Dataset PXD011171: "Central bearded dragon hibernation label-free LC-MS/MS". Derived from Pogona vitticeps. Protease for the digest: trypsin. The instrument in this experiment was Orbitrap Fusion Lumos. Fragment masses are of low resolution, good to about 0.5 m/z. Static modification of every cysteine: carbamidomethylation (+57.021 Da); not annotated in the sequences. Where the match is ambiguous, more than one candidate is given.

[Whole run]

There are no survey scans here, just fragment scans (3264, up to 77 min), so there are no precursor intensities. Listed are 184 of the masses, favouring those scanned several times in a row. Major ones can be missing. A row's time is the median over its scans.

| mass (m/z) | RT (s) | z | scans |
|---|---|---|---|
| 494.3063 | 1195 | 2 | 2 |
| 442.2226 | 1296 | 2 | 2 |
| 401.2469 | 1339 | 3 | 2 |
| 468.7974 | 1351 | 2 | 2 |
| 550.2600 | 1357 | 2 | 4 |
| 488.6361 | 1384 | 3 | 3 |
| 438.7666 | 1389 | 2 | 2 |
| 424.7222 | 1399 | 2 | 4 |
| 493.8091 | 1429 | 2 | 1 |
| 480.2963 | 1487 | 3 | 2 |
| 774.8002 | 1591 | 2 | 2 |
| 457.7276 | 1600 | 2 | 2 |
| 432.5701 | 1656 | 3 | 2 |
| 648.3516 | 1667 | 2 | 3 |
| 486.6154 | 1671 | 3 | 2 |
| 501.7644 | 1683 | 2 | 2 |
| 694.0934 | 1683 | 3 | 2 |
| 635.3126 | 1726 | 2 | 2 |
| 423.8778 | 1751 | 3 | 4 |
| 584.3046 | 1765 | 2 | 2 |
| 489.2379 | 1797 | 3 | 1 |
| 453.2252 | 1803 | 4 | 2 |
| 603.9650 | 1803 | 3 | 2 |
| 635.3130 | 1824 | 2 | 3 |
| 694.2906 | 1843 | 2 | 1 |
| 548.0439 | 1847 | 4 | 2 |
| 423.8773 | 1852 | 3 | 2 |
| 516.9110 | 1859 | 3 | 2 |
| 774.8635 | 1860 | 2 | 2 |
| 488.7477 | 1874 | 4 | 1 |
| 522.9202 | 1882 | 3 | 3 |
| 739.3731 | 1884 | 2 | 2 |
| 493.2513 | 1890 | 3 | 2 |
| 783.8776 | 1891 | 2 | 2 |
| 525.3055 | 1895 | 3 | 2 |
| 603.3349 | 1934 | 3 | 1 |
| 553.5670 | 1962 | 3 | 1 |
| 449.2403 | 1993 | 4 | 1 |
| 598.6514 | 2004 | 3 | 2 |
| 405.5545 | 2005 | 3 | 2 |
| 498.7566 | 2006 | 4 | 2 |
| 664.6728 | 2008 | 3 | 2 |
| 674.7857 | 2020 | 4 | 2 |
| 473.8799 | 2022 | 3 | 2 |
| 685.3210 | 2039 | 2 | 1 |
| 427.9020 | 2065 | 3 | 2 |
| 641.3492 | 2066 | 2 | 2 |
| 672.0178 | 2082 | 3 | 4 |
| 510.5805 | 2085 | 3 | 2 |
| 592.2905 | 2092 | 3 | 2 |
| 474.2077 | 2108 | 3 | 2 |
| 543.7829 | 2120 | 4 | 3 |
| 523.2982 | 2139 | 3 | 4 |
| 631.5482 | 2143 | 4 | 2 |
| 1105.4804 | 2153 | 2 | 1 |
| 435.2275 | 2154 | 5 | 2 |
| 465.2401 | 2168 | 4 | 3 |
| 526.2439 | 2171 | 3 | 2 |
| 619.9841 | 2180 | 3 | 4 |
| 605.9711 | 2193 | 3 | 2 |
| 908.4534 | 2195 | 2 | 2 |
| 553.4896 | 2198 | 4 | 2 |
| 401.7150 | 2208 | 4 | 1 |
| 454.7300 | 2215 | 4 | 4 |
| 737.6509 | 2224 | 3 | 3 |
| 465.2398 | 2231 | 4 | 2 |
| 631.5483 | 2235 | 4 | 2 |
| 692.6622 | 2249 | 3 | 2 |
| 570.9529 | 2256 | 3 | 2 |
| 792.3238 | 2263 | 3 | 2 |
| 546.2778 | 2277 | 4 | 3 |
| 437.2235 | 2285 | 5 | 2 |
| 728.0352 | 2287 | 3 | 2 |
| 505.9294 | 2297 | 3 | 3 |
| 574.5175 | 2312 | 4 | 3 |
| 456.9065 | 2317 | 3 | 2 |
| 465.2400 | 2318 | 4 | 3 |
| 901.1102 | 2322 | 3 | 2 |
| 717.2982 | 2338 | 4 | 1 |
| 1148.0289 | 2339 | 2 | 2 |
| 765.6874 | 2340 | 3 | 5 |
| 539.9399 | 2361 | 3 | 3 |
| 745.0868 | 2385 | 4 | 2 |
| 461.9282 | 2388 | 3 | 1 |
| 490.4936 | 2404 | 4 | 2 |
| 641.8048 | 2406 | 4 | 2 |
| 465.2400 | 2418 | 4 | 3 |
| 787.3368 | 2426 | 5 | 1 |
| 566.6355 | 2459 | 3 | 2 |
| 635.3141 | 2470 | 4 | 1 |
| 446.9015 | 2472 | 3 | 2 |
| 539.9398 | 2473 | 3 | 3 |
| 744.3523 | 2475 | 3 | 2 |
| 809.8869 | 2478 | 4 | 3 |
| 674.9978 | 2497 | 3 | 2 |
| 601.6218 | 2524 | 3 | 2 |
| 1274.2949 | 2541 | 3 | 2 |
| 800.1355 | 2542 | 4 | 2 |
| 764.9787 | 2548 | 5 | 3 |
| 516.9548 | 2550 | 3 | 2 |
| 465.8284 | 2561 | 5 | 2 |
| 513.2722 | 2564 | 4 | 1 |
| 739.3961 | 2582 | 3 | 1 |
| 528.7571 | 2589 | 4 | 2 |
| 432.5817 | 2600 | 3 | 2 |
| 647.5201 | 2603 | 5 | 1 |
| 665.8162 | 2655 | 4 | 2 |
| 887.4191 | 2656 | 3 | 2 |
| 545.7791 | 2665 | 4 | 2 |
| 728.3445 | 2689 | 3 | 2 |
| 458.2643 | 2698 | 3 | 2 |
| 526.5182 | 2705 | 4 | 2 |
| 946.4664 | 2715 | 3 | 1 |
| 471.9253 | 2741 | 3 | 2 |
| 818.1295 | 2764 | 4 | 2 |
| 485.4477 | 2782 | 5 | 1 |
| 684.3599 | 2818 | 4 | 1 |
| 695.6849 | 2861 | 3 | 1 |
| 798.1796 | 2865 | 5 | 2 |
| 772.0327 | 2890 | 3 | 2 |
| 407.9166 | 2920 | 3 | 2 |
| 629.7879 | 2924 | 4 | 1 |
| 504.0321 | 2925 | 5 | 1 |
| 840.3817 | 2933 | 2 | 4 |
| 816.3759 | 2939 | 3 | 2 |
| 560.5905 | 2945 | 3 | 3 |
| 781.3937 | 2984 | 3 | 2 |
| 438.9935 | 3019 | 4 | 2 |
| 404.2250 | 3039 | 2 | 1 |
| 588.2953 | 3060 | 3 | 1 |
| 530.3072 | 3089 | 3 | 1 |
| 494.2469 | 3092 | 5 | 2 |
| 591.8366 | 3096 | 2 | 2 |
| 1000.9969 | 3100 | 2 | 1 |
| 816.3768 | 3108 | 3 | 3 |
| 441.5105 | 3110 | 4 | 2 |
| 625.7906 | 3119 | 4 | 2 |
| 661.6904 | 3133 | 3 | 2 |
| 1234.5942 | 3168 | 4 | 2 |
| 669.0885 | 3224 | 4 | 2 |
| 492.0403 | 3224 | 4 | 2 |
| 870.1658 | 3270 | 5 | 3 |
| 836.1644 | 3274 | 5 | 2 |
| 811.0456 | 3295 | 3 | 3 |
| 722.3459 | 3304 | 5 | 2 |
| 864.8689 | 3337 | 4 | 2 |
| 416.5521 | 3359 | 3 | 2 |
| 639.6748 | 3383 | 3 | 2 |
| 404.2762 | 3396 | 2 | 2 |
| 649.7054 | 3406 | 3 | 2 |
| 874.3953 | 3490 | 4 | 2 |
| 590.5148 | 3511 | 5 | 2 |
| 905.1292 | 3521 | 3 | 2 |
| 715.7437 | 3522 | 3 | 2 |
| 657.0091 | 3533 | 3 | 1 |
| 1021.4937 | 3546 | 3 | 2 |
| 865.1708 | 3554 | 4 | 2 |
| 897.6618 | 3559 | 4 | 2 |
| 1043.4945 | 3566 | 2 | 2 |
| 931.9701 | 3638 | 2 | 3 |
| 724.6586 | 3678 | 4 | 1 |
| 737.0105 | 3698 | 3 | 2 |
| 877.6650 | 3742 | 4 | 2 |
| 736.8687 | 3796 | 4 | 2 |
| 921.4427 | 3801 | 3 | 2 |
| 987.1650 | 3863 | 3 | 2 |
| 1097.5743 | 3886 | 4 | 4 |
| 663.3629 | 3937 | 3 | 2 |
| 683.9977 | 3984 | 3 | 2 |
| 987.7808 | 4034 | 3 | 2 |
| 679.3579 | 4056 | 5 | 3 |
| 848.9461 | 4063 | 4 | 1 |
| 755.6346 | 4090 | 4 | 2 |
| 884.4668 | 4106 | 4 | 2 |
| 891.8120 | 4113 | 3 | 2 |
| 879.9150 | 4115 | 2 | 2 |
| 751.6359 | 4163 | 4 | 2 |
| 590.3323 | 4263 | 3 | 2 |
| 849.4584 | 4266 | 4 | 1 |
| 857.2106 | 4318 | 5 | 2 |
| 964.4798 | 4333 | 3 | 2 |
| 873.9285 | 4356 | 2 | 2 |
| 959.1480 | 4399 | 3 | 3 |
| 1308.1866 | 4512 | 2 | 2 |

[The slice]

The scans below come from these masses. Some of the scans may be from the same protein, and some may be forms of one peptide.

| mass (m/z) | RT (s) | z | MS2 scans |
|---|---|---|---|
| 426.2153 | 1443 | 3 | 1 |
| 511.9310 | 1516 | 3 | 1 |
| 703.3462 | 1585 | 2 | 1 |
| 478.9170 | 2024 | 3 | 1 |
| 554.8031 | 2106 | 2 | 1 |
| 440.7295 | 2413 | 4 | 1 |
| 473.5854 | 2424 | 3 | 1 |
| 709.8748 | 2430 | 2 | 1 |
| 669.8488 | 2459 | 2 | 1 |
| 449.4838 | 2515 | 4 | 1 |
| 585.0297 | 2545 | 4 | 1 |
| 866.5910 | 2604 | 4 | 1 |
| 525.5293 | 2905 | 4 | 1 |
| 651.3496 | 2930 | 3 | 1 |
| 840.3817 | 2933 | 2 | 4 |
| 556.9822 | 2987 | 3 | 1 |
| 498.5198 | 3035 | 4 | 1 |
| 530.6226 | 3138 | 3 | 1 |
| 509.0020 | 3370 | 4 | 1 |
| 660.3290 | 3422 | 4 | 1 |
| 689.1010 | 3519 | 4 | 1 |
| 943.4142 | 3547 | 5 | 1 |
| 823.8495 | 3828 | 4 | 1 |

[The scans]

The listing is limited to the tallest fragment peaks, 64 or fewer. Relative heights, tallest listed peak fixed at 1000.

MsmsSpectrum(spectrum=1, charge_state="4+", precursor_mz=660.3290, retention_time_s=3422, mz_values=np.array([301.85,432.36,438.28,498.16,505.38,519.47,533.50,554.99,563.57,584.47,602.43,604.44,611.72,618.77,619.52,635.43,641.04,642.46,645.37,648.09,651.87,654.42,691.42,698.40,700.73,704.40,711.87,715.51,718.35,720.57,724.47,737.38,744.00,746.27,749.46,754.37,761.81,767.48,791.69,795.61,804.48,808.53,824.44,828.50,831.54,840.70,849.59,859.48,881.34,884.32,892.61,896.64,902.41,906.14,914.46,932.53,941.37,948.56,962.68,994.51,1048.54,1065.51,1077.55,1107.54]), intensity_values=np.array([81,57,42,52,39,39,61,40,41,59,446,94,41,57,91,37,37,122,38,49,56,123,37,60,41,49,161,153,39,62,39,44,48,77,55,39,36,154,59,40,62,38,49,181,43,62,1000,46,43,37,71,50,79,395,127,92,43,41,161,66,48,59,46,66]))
Assignments: y5 = 505.38, y6 +P = 602.43, y6++ = 301.85, y7 +I = 715.51, y8 +L = 828.50, b7 = 881.34, b8 +I = 994.51, b9 +L = 1107.54, b11++ +EA = 654.42, b12++ +D = 711.87, b14++ +CD = 849.59, b15++ +I = 906.14, b15+++ = 604.44, b16++ +L = 962.68
Candidate: AQRLDCHILEADCDILIPAASEK
Reliability: 0.99
Other contenders: -
Source protein: Glutamate dehydrogenase 1, mitochondrial (GLUD1, A0A6J0ULL7)

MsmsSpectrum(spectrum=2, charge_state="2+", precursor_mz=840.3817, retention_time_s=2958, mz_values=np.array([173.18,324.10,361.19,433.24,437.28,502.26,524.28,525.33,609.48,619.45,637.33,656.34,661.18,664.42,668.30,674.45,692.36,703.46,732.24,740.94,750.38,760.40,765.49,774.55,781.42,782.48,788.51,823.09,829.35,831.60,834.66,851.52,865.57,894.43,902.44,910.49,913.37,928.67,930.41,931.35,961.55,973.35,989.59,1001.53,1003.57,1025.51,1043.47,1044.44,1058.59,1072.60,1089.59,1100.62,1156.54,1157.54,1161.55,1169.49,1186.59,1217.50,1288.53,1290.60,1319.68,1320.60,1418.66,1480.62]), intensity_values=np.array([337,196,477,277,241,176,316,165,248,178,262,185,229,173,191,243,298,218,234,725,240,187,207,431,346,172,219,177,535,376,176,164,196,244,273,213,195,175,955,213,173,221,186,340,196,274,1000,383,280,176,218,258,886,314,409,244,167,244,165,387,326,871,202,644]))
Assignments: y6 = 692.36, y7 +H = 829.35, y8 +T = 930.41, y9 +I = 1043.47, y10 +I = 1156.54, y11 +Y = 1319.68, b3 +SLC = 361.19, b4 +Y = 524.28, b5 +I = 637.33, b6 +I = 750.38, b7 +T = 851.52, y4-H2O = 502.26, y8-NH3 = 913.37, y9-H2O = 1025.51, b5-H2O = 619.45, a2 = 173.18, prec-H2O++ = 831.60, y8 13C = 931.35, y9 13C = 1044.44, y10 13C = 1157.54
Candidate: SLCYIITHGDEKED
Reliability: 0.90
Other contenders: -
Source protein: Myosin regulatory light chain 2, atrial isoform (MYL7, A0A6J0UJ33)

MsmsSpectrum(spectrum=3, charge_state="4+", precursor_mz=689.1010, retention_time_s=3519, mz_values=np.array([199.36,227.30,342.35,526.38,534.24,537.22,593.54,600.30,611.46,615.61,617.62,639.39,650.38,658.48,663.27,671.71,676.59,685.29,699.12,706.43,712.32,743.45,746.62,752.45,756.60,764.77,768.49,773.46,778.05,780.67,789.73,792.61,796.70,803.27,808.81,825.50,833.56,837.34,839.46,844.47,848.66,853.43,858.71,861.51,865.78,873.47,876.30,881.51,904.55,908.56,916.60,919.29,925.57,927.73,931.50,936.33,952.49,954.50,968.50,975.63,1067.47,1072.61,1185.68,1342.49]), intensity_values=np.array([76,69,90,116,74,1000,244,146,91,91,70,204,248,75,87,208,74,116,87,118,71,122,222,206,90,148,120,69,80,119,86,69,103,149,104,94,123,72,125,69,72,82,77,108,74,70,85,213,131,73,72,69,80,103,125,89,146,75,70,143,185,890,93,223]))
Assignments: y5 = 617.62, y6 +E = 746.62, y7 +S = 833.56, y8 +A = 904.55, y9 +A = 975.63, y10 +P = 1072.61, y10++ = 537.22, y11 +I = 1185.68, y11++ = 593.54, y12++ +L = 650.38, b4 = 526.38, b5 +I = 639.39, b6 +L = 752.45, b7 +E = 881.51, b8 +A = 952.49, b9 +D = 1067.47, b9++ = 534.24, b11 +CD = 1342.49, b16++ = 925.57, b16-H2O++ = 916.60
Candidate: LDCHILEADCDILIPAASEKQLTK
Reliability: 0.99
Other contenders: -
Source protein: Glutamate dehydrogenase 1, mitochondrial (GLUD1, A0A6J0ULL7)

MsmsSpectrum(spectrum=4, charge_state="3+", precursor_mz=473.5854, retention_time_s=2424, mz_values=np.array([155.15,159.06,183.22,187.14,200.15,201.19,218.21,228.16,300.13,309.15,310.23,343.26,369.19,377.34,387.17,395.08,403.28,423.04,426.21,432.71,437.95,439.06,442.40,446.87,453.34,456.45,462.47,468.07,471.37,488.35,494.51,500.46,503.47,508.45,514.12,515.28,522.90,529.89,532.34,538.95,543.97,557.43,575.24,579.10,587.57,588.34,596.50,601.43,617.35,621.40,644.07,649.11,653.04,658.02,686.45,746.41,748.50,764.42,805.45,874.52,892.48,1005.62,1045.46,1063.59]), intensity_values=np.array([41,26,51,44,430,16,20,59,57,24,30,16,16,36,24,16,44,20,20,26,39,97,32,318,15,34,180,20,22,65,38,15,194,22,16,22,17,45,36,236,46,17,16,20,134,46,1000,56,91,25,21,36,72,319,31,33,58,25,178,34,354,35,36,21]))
Assignments: y4 = 488.35, y5 +E = 617.35, y6 +M = 748.50, y7 +G = 805.45, y7++ = 403.28, y8 +S = 892.48, y8++ = 446.87, y9 +L = 1005.62, y9++ = 503.47, y10++ +A = 538.95, y11++ +D = 596.50, y12++ +I = 653.04, b2 +NI = 228.16, y4-NH3 = 471.37, y11-H2O++ = 587.57, a2 = 200.15
Candidate: NIDALSGMEGRKK
Reliability: 0.99
Other contenders: -
Source protein: Troponin I, cardiac muscle (TNNI3, A0ABM5EI20)

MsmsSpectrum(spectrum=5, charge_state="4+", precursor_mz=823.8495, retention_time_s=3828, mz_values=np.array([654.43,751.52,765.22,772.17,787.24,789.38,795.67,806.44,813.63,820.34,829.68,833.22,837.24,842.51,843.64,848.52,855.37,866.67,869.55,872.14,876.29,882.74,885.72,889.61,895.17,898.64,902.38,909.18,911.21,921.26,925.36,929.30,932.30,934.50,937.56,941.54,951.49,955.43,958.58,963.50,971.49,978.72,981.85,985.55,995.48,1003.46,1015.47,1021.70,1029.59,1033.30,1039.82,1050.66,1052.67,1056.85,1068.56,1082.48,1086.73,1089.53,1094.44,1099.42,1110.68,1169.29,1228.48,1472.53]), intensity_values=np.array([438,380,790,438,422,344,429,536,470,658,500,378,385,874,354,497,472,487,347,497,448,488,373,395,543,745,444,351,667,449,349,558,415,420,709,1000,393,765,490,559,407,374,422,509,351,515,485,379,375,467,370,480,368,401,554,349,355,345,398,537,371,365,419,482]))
Assignments: y5 = 654.43, y7 +GM = 842.51, y8 +L = 955.43, y9 +L = 1068.56, y14++ = 765.22, y15++ +E = 829.68, y16++ +Y = 911.21, y18++ +ED = 1033.30, b8 = 855.37, b10 +ED = 1099.42, b11 +E = 1228.48, b13 +ED = 1472.53, b15++ +YE = 882.74, y7 13C = 843.64
Candidate: GLGDHEMDEDEEDYESSSAKLLGMSFMNR
Reliability: 0.99
Other contenders: -
Source protein: Leucyl-cystinyl aminopeptidase (LNPEP, A0ABM5FT74)

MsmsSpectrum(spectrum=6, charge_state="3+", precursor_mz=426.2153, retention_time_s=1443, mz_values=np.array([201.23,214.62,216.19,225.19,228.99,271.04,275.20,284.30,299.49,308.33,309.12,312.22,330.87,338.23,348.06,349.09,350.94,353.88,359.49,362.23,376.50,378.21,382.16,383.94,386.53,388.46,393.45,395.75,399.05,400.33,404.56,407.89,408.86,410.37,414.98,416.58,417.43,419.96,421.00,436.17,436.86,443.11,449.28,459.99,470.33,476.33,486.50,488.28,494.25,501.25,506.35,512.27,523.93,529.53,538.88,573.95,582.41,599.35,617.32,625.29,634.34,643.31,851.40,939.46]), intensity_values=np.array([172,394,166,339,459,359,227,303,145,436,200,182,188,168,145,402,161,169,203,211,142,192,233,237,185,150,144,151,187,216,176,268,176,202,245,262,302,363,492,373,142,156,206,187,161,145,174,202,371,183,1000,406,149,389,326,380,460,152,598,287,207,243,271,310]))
Assignments: y2 +KK = 275.20, y3 +S = 362.23, y4 +S = 449.28, y4++ = 225.19, y5 +G = 506.35, y6 +Q = 634.34, y9 +SSM = 939.46, y9++ = 470.33, y10++ +H = 538.88, y11++ +S = 582.41, b2 +IS = 201.23, b3 +H = 338.23, b5 +SS = 512.27, b6 +M = 643.31, b7++ +Q = 386.53, b8++ +G = 414.98, y5-H2O = 488.28, b5-H2O = 494.25
Candidate: ISHSSMQGSSKK
Reliability: 0.99
Other contenders: -
Source protein: Lamin isoform X1 (LMNA, A0ABM5F3T8)

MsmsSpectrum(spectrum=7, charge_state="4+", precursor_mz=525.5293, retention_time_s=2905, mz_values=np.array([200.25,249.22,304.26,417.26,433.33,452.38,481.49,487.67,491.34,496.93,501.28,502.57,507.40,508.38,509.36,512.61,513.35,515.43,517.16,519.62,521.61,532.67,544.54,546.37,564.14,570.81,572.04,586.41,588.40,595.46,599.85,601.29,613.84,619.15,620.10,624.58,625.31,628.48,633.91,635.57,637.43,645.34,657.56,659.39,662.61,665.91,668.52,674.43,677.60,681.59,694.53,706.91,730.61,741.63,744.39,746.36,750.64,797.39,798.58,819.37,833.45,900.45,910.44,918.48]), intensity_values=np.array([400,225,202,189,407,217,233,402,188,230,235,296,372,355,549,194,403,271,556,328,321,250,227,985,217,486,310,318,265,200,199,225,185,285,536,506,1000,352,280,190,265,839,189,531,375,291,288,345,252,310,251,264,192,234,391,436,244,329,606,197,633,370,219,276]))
Assignments: y4 = 452.38, y5 +G = 509.36, y6 +Q = 637.43, y7 +C = 797.39, y8 +I = 910.44, y11++ +TKV = 620.10, y12++ +D = 677.60, y13++ +K = 741.63, y14++ +N = 798.58, y17+++ +LYI = 662.61, b6 = 746.36, b10++ = 595.46, y5-H2O = 491.34, b5-NH3 = 601.29, a2 = 200.25
Candidate: NLYINKDTKVICQGFTGK
Reliability: 0.99
Other contenders: -
Source protein: Succinate--CoA ligase [ADP/GDP-forming] subunit alpha, mitochondrial (SUCLG1, A0A6J0VF83)

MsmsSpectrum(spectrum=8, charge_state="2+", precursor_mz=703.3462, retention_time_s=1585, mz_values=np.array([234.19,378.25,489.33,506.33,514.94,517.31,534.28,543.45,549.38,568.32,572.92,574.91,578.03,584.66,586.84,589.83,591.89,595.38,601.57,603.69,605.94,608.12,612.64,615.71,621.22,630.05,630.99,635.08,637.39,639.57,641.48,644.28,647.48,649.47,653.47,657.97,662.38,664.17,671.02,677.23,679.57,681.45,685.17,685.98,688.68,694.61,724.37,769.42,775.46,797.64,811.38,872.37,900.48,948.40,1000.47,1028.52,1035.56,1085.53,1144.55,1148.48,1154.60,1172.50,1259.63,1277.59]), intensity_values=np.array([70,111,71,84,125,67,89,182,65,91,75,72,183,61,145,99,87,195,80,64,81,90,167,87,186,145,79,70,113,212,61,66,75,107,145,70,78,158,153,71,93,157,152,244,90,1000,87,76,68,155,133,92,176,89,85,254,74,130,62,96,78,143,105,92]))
Assignments: y2 +SK = 234.19, y4 +GS = 378.25, y5 +Q = 506.33, y6 +M = 637.39, y7 +S = 724.37, y8 +S = 811.38, y9 +H = 948.40, y10 +S = 1035.56, y11 +I = 1148.48, y11++ = 574.91, b5 = 595.38, b7 +SS = 769.42, b8 +M = 900.48, b9 +Q = 1028.52, b9++ = 514.94, b10 +G = 1085.53, b10++ = 543.45, b11 +S = 1172.50, b11++ = 586.84, b12 +S = 1259.63, y5-NH3 = 489.33, b11-H2O = 1154.60, a11 = 1144.55, prec-H2O++ = 694.61
Candidate: TRISHSSMQGSSK
Reliability: 0.99
Other contenders: -
Source protein: Lamin isoform X1 (LMNA, A0ABM5F3T8)

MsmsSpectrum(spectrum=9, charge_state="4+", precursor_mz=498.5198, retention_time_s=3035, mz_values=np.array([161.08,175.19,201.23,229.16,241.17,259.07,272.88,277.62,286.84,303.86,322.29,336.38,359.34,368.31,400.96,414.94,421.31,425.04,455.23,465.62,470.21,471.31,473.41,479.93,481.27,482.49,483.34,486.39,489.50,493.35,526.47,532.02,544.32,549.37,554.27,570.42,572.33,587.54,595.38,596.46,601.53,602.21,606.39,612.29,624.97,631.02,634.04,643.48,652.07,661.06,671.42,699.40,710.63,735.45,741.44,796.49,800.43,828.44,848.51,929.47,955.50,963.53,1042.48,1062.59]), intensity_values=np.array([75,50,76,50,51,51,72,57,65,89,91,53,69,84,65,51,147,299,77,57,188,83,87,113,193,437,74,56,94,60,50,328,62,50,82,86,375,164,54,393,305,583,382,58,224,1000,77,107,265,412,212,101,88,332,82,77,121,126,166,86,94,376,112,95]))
Assignments: y1 +R = 175.19, y3 +FV = 421.31, y4 +K = 549.37, y5 +G = 606.39, y5++ = 303.86, y6 +E = 735.45, y6++ = 368.31, y7 +L = 848.51, y7++ = 425.04, y8 +D = 963.53, y8++ = 482.49, y9 +V = 1062.59, y9++ = 532.02, y10++ +E = 596.46, y11++ +E = 661.06, y12++ +V = 710.63, y17+++ = 631.02, b6++ = 286.84, b7 +V = 671.42, b7++ = 336.38, b8 +E = 800.43, b8++ = 400.96, b9 +E = 929.47, y10-H2O++ = 587.54, y11-H2O++ = 652.07, b6-H2O = 554.27, a2 = 161.08, a6 = 544.32, b6 or b11++ = 572.33
Candidate: TSGRVAVEEVDLEGKFVR
Reliability: 0.99
Other contenders: -
Source protein: Lamin isoform X1 (LMNA, A0ABM5F3T8)

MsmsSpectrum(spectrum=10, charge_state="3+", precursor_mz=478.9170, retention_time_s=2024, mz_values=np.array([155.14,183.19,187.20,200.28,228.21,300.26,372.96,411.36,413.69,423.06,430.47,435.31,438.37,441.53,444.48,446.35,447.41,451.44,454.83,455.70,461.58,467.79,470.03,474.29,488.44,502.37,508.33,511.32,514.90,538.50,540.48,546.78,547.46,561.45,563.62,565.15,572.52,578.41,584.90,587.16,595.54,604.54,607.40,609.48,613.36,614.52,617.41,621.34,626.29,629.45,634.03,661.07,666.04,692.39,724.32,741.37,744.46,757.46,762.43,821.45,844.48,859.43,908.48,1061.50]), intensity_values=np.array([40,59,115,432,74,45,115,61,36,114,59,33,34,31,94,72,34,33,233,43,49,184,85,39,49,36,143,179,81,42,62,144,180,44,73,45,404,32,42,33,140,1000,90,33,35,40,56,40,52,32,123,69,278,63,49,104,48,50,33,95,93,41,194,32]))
Relative to scan 4, the neutral mass is about 15.99 Da heavier. Shared peaks include scan 4's b2, y4 and y5. Shifted by that mass, divided by the ion's charge: that scan's y7 to 821.45, y7++ to 411.36, y8 to 908.48, y8++ to 454.83, y9++ to 511.32.
Assignments: y4 = 488.44, y5 +E = 617.41, y7 +GM(ox) = 821.45, y7++ = 411.36, y8 +S = 908.48, y8++ = 454.83, y9++ +L = 511.32, y10++ +A = 546.78, y11++ +D = 604.54, y12++ +I = 661.07, b2 +NI = 228.21, b6 = 614.52, b9++ +GM(ox)E = 474.29, y11-H2O++ = 595.54, a2 = 200.28
Candidate: NIDALSGM(ox)EGRKK
Reliability: 0.99
Other contenders: -
Source protein: Troponin I, cardiac muscle (TNNI3, A0ABM5EI20)

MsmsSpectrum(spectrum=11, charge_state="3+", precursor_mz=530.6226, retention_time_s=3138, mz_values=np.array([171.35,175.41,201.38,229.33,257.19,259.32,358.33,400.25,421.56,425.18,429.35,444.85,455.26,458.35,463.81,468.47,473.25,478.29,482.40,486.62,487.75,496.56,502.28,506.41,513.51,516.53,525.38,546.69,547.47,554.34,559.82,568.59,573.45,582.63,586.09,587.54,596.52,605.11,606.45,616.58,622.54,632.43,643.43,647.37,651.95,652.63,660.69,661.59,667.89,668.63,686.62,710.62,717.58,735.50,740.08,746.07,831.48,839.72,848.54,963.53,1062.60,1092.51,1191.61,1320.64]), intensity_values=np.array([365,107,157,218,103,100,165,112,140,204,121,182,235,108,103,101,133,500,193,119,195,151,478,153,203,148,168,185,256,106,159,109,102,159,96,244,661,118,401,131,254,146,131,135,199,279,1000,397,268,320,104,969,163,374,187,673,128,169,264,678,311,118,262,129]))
Compared with scan 9, this peptide measures about 401.20 Da lighter. Shared peaks include scan 9's y6, y7, y8, y8++, y9, y10++, y11++ and y12++.
Assignments: y5 = 606.45, y6 +E = 735.50, y7 +L = 848.54, y8 +D = 963.53, y8++ = 482.40, y9 +V = 1062.60, y10 +E = 1191.61, y10++ = 596.52, y11 +E = 1320.64, y11++ = 660.69, y12++ +V = 710.62, y13++ +A = 746.07, y2-NH3 = 257.19, y7-NH3 = 831.48, y10-H2O++ = 587.54, y11-H2O++ = 651.95
Candidate: VAVEEVDLEGKFVR
Reliability: 0.99
Other contenders: -
Source protein: Lamin isoform X1 (LMNA, A0ABM5F3T8)

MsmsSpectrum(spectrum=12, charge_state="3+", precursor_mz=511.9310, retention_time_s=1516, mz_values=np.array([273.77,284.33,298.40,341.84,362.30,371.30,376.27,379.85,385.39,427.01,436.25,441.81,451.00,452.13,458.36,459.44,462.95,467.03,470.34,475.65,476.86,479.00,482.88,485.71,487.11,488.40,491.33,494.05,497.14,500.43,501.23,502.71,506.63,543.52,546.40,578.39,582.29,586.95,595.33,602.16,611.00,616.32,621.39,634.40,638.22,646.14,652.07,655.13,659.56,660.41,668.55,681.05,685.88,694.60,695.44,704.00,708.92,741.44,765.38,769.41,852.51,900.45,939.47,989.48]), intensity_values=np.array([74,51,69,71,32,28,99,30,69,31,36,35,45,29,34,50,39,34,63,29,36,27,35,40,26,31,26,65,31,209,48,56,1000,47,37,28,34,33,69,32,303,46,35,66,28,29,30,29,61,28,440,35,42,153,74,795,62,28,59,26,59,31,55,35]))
Against scan 8, this peptide measures about 128.09 Da heavier. Recurring here: scan 8's b5, b7 and b8. Shifted by that mass: scan 8's y2 to 362.30 (y3 here), y5 to 634.40 (y6 here), y6 to 765.38 (y7 here), y7 to 852.51 (y8 here), y8 to 939.47 (y9 here).
Assignments: y3 +SKK = 362.30, y6 +QGS = 634.40, y7 +M = 765.38, y8 +S = 852.51, y9 +S = 939.47, y9++ = 470.34, y11++ +SH = 582.29, b3 +TRI = 371.30, b4 +S = 458.36, b5 +H = 595.33, b7 +SS = 769.41, b8 +M = 900.45, b13++ = 694.60, b7-H2O++ = 376.27
Candidate: TRISHSSMQGSSKK
Reliability: 0.99
Other contenders: -
Source protein: Lamin isoform X1 (LMNA, A0ABM5F3T8)

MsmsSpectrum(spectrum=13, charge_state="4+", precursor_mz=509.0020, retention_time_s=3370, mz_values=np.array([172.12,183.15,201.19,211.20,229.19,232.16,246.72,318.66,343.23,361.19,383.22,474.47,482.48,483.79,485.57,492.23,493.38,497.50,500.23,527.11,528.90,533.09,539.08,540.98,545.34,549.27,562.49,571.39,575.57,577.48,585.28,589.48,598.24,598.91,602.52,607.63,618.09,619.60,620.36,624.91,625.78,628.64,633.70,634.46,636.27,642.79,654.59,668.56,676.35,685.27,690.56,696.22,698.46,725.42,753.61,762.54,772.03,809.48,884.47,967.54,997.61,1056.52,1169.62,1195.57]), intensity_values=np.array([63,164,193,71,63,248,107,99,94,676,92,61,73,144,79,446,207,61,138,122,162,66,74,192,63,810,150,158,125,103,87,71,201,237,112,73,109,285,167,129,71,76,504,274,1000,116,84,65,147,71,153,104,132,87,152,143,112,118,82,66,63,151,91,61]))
Assignments: y2 +GR = 232.16, y3 +E = 361.19, y4 +M = 492.23, y4++ = 246.72, y5 +G = 549.27, y6 +S = 636.27, y6++ = 318.66, y16+++ = 602.52, b2 +EV = 229.19, b10++ = 607.63, b11++ +A = 642.79, y3-H2O = 343.23, b2-H2O = 211.20, b4-H2O = 383.22, b6-H2O = 725.42, b8-H2O = 967.54, b9-H2O++ = 540.98, b10-H2O = 1195.57, b11-H2O++ = 633.70, b12-H2O++ = 690.56, b14-H2O++ = 762.54, a2 or b4++ = 201.19
Candidate: EVGDWRKNIDALSGMEGR
Reliability: 0.99
Other contenders: -
Source protein: Troponin I, cardiac muscle (TNNI3, A0ABM5EI20)

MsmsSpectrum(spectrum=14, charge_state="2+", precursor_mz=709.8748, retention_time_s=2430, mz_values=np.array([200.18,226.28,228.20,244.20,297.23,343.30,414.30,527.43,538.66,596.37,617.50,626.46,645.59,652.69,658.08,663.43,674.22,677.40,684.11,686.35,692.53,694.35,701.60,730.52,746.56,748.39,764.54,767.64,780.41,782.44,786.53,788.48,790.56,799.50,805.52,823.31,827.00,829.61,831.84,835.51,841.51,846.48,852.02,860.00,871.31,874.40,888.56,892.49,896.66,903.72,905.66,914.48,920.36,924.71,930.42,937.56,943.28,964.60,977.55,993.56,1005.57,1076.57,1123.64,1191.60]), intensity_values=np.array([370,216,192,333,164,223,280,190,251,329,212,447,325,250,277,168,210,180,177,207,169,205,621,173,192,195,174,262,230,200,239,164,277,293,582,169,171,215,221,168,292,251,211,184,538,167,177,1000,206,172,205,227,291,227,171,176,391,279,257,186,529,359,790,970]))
Same neutral mass as scan 4, in a different charge state and at about the same time. Shared peaks include scan 4's b2, y5, y6, y7, y8, y9 and y11++.
Assignments: y5 = 617.50, y6 +M = 748.39, y7 +G = 805.52, y8 +S = 892.49, y9 +L = 1005.57, y10 +A = 1076.57, y11 +D = 1191.60, y11++ = 596.37, b2 +NI = 228.20, b3 +D = 343.30, b5 +AL = 527.43, b9-NH3 = 914.48, a2 = 200.18, b4 or y3-NH3 = 414.30
Candidate: NIDALSGMEGRKK
Reliability: 0.99
Other contenders: -
Source protein: Troponin I, cardiac muscle (TNNI3, A0ABM5EI20)

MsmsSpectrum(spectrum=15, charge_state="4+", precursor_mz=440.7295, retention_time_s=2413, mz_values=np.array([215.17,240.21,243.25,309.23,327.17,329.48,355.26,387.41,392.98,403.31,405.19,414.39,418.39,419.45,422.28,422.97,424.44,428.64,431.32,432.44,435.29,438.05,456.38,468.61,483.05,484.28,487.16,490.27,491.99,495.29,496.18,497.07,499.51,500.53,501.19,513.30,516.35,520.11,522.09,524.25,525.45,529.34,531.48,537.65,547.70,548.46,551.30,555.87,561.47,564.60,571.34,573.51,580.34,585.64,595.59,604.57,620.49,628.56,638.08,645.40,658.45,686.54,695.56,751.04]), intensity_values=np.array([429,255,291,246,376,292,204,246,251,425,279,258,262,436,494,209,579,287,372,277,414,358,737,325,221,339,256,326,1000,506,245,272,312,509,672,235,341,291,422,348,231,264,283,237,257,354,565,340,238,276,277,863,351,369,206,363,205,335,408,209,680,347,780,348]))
Assignments: nothing assigned
Candidate: unknown

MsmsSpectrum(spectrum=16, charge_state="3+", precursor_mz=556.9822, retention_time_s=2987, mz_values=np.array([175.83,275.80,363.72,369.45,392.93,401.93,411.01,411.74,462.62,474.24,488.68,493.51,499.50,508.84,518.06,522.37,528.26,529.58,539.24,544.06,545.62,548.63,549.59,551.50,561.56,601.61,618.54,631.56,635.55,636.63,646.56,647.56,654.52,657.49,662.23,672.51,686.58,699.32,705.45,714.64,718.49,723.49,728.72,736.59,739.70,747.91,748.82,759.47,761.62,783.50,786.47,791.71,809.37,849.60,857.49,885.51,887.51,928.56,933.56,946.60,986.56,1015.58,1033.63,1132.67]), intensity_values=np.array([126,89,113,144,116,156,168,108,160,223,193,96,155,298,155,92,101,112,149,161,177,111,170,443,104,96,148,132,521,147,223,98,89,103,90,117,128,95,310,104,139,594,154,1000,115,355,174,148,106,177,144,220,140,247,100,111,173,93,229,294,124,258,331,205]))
Assignments: y5 = 635.55, y6 +T = 736.59, y7 +L = 849.60, y8 +P = 946.60, y8++ = 474.24, y9 +S = 1033.63, y10 +V = 1132.67, y13++ +SFK = 747.91, y14++ +S = 791.71, y14+++ = 528.26, b7 = 723.49, b8++ +P = 411.01, b9 +L = 933.56, y6-H2O = 718.49, b7-H2O = 705.45, b8-H2O++ = 401.93, y5 13C = 636.63
Candidate: SSSFKVSPLTFNVKK
Reliability: 0.99
Other contenders: -
Source protein: Caveolae-associated protein 2 (CAVIN2, A0A6J0UZT4)

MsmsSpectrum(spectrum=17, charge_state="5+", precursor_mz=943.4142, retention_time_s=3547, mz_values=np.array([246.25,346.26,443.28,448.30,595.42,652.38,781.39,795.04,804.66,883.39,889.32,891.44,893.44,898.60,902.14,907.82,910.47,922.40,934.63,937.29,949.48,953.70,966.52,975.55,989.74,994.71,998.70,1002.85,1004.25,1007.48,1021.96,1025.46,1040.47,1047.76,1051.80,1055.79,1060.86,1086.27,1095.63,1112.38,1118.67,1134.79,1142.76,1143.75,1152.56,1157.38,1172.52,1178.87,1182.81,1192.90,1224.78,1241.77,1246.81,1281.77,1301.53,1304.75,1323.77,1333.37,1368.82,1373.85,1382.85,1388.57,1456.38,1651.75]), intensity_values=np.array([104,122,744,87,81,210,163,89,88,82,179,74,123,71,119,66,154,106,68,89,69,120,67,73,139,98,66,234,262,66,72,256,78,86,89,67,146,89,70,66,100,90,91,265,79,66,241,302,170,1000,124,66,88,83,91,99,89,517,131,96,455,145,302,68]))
Assignments: nothing assigned
Candidate: unknown

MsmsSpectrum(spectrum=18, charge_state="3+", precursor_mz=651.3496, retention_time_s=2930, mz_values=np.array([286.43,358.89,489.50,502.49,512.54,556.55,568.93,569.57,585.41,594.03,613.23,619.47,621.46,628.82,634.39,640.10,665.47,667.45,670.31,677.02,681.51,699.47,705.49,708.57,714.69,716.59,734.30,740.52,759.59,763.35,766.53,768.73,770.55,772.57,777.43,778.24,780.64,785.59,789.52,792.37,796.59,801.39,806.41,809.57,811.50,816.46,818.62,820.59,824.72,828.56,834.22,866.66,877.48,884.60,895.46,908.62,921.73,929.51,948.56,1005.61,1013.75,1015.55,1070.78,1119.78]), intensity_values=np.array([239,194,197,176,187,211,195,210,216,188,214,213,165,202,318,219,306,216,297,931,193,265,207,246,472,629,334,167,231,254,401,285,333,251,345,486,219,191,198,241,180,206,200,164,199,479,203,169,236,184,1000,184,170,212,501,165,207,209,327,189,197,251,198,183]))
Assignments: y5 = 502.49, y6 +Y = 665.47, y7 +T = 766.53, y8 +E = 895.46, y9++ +K = 512.54, y10++ +L = 568.93, y13++ +KSD = 734.30, y14++ +S = 777.43, y15++ +I = 834.22, b8 = 816.46, b9 +L = 929.51, b11++ +KE = 594.03, b15++ = 818.62, y8-H2O = 877.48, b15-H2O++ = 809.57
Candidate: DGIISKSDLKETYGQLGK
Reliability: 0.99
Other contenders: -
Source protein: Myosin regulatory light chain 2, atrial isoform (MYL7, A0A6J0UJ33)

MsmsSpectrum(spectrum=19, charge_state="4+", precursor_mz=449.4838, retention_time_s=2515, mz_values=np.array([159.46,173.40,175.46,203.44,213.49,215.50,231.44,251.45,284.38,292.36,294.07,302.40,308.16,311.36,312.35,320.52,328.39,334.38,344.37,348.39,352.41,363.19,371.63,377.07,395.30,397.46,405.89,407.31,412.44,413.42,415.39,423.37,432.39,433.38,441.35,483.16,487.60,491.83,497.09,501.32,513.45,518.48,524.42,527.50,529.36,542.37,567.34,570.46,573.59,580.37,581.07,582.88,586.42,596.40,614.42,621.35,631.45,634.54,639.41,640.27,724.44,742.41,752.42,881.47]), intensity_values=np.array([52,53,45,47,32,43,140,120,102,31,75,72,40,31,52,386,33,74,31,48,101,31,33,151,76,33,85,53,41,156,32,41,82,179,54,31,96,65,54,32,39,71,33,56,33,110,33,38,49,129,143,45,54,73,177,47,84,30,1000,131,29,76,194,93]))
Assignments: y2 +HR = 312.35, y3 +T = 413.42, y4 +E = 542.37, y5 +P = 639.41, y5++ = 320.52, y6 +L = 752.42, y6++ = 377.07, y7 +E = 881.47, y7++ = 441.35, y8++ +T = 491.83, y9++ +A = 527.50, b2 +LH = 251.45, b3 +T = 352.41, b5 +VY = 614.42, b7++ +QA = 407.31, y5-H2O = 621.35, y7-H2O++ = 432.39, b4-H2O = 433.38, b5-H2O = 596.40, b6-H2O = 724.44, y5 13C = 640.27
Candidate: LHTVYQATELPETHR
Reliability: 0.99
Other contenders: -
Source protein: short-chain acyl-CoA dehydrogenase (ACADS, A0ABM5F260)

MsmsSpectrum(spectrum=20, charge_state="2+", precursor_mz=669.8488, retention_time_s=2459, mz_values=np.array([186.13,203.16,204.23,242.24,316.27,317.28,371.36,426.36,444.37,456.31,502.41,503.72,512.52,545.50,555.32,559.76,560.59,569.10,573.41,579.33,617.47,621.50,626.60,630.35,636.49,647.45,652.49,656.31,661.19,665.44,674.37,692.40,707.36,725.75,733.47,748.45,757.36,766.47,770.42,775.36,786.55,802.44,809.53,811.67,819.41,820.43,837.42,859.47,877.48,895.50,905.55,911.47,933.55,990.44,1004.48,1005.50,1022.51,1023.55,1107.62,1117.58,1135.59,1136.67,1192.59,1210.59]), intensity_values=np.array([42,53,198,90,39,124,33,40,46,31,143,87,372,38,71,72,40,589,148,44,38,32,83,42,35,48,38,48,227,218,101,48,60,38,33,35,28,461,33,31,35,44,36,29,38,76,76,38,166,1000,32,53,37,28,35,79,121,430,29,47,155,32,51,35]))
Relative to scan 18, the neutral mass is about 613.34 Da lighter. The peaks in common include that scan's y5, y6, y7, y8, y9++ and y10++. Moved by the same mass: that scan's b8 to 203.16 (b2 here), b9 to 316.27 (b3 here).
Assignments: y2 +GK = 204.23, y3 +L = 317.28, y5 +GQ = 502.41, y6 +Y = 665.44, y7 +T = 766.47, y8 +E = 895.50, y9 +K = 1023.55, y9++ = 512.52, y10++ +L = 569.10, y11++ +D = 626.60, b2 +SD = 203.16, b3 +L = 316.27, b4 +K = 444.37, b5 +E = 573.41, b6 +T = 674.37, b7 +Y = 837.42, b9 +GQ = 1022.51, b10 +L = 1135.59, b11 +G = 1192.59, y7-H2O = 748.45, b4-H2O = 426.36, b5-H2O = 555.32, b6-H2O = 656.31, b7-H2O = 819.41, b7-NH3 = 820.43, b9-H2O = 1004.48, b10-H2O = 1117.58, a10 = 1107.62, b8-NH3 or y8-H2O = 877.48, prec-H2O++ = 661.19
Candidate: SDLKETYGQLGK
Reliability: 0.99
Other contenders: -
Source protein: Myosin regulatory light chain 2, atrial isoform (MYL7, A0A6J0UJ33)

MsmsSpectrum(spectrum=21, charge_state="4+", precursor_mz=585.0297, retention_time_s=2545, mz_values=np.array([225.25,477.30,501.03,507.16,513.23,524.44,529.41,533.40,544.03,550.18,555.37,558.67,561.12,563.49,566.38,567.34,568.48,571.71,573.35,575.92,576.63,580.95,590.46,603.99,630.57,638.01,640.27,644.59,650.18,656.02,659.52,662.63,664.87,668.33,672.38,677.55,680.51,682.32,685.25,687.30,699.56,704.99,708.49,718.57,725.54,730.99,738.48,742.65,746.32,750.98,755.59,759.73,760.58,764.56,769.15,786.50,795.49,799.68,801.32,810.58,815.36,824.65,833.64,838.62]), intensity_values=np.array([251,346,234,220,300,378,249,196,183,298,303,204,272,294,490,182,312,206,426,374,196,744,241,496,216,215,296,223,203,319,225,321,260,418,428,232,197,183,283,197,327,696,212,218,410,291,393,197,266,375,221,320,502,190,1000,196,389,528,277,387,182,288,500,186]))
Assignments: y9++ = 603.99, y10++ +E = 668.33, y11++ +N = 725.54, y12++ +S = 769.15, y13++ +E = 833.64, y18+++ = 750.98, b2 +SH = 225.25, b5 +FSN = 573.35, b6 +V = 672.38, b7 +E = 801.32, b10++ +SNE = 566.38
Candidate: SHFSNVESNESEEVRQFRR
Reliability: 0.99
Other contenders: -
Source protein: Calpain small subunit 1 (CAPNS1, A0ABM5ERL6)

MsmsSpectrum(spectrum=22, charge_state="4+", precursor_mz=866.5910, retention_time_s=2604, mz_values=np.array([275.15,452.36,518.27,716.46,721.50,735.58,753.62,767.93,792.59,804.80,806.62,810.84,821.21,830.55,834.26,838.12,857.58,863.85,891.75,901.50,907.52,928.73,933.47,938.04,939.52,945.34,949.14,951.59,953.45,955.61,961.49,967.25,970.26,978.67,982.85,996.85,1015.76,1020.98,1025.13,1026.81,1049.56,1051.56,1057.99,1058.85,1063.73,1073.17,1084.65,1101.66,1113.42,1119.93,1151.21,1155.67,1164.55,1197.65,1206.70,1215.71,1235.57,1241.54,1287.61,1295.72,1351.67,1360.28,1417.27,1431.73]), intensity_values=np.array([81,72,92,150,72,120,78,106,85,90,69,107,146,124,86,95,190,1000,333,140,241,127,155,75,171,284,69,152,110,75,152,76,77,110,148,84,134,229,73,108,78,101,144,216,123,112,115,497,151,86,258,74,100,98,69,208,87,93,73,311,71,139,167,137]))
Assignments: y4 = 452.36, y8 = 953.45, y9 +C = 1113.42, y15++ = 951.59, y17++ +NE = 1073.17, y18++ +G = 1101.66, y19++ +V = 1151.21, y19+++ = 767.93, y20++ +E = 1215.71, y20+++ = 810.84, y21++ +C = 1295.72, y22++ +E = 1360.28, y23++ +N = 1417.27, y23+++ = 945.34, y24+++ +I = 982.85, b2 +NC = 275.15, b4 +QD = 518.27, y20-H2O++ = 1206.70
Candidate: NCQDINECEVGNECRDDEICSNYHGGYR
Reliability: 0.99
Other contenders: -
Source protein: EGF-containing fibulin-like extracellular matrix protein 1 isoform X1 (EFEMP1, A0ABM5FCV2)

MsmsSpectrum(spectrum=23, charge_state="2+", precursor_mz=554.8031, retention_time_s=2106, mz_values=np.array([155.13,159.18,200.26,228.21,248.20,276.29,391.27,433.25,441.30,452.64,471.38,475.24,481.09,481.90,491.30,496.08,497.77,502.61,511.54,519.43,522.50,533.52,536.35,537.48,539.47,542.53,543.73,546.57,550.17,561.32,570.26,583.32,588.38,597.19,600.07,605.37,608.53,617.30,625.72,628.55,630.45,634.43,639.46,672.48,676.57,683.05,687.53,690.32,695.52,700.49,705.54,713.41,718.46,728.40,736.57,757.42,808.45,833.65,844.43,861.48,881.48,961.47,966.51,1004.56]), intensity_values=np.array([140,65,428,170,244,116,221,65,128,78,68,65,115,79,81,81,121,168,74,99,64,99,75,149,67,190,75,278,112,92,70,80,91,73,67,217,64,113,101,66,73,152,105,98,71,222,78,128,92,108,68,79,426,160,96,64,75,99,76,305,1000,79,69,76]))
Assignments: y2 +TK = 248.20, y4 +KD = 491.30, y5 +N = 605.37, y6 +I = 718.46, y7 +Y = 881.48, y7++ = 441.30, y8++ +L = 497.77, b2 +NL = 228.21, b3 +Y = 391.27, b7 = 861.48, y5-NH3 = 588.38, b6-H2O = 728.40, b7-NH3 = 844.43, a2 = 200.26
Candidate: NLYINKDTK
Reliability: 0.99
Other contenders: -
Source protein: Succinate--CoA ligase [ADP/GDP-forming] subunit alpha, mitochondrial (SUCLG1, A0A6J0VF83)

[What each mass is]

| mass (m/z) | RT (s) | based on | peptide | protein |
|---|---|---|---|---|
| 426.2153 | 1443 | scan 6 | ISHSSMQGSSKK | LMNA |
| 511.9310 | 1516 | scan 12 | TRISHSSMQGSSKK | LMNA |
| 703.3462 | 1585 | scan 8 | TRISHSSMQGSSK | LMNA |
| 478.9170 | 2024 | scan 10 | NIDALSGM(ox)EGRKK | TNNI3 |
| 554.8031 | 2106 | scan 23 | NLYINKDTK | SUCLG1 |
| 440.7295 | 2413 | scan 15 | unknown | - |
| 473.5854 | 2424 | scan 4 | NIDALSGMEGRKK | TNNI3 |
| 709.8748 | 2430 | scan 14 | NIDALSGMEGRKK | TNNI3 |
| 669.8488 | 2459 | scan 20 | SDLKETYGQLGK | MYL7 |
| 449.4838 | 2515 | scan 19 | LHTVYQATELPETHR | ACADS |
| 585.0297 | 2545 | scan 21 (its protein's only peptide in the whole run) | SHFSNVESNESEEVRQFRR | CAPNS1 (rests on one peptide) |
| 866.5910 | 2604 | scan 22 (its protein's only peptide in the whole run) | NCQDINECEVGNECRDDEICSNYHGGYR | EFEMP1 (rests on one peptide) |
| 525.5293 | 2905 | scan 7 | NLYINKDTKVICQGFTGK | SUCLG1 |
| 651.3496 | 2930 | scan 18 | DGIISKSDLKETYGQLGK | MYL7 |
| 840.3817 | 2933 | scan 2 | SLCYIITHGDEKED | MYL7 |
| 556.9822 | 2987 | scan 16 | SSSFKVSPLTFNVKK | CAVIN2 |
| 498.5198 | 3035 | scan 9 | TSGRVAVEEVDLEGKFVR | LMNA |
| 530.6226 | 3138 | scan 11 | VAVEEVDLEGKFVR | LMNA |
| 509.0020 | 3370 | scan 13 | EVGDWRKNIDALSGMEGR | TNNI3 |
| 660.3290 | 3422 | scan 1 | AQRLDCHILEADCDILIPAASEK | GLUD1 |
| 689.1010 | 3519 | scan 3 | LDCHILEADCDILIPAASEKQLTK | GLUD1 |
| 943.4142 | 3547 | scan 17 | unknown | - |
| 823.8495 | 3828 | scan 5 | GLGDHEMDEDEEDYESSSAKLLGMSFMNR | LNPEP |

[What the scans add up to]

- Scans 1 and 3: 2 peptides of Glutamate dehydrogenase 1, mitochondrial (GLUD1, A0A6J0ULL7). These scans cover residues 362-388 of its 556 residues.
- Scans 2, 18 and 20: 3 peptides of Myosin regulatory light chain 2, atrial isoform (MYL7, A0A6J0UJ33). These scans cover residues 46-63 and 159-172 of its 172 residues.
- Scans 4, 10, 13 and 14: 2 peptides of Troponin I, cardiac muscle (TNNI3, A0ABM5EI20). These scans cover residues 221-240 of its 250 residues.
- Scans 6, 8, 9, 11 and 12: 5 peptides of Lamin isoform X1 (LMNA, A0ABM5F3T8). These scans cover residues 481-494 and 512-529 of its 740 residues.
- Scans 7 and 23: 2 peptides of Succinate--CoA ligase [ADP/GDP-forming] subunit alpha, mitochondrial (SUCLG1, A0A6J0VF83). These scans cover residues 32-49 of its 329 residues.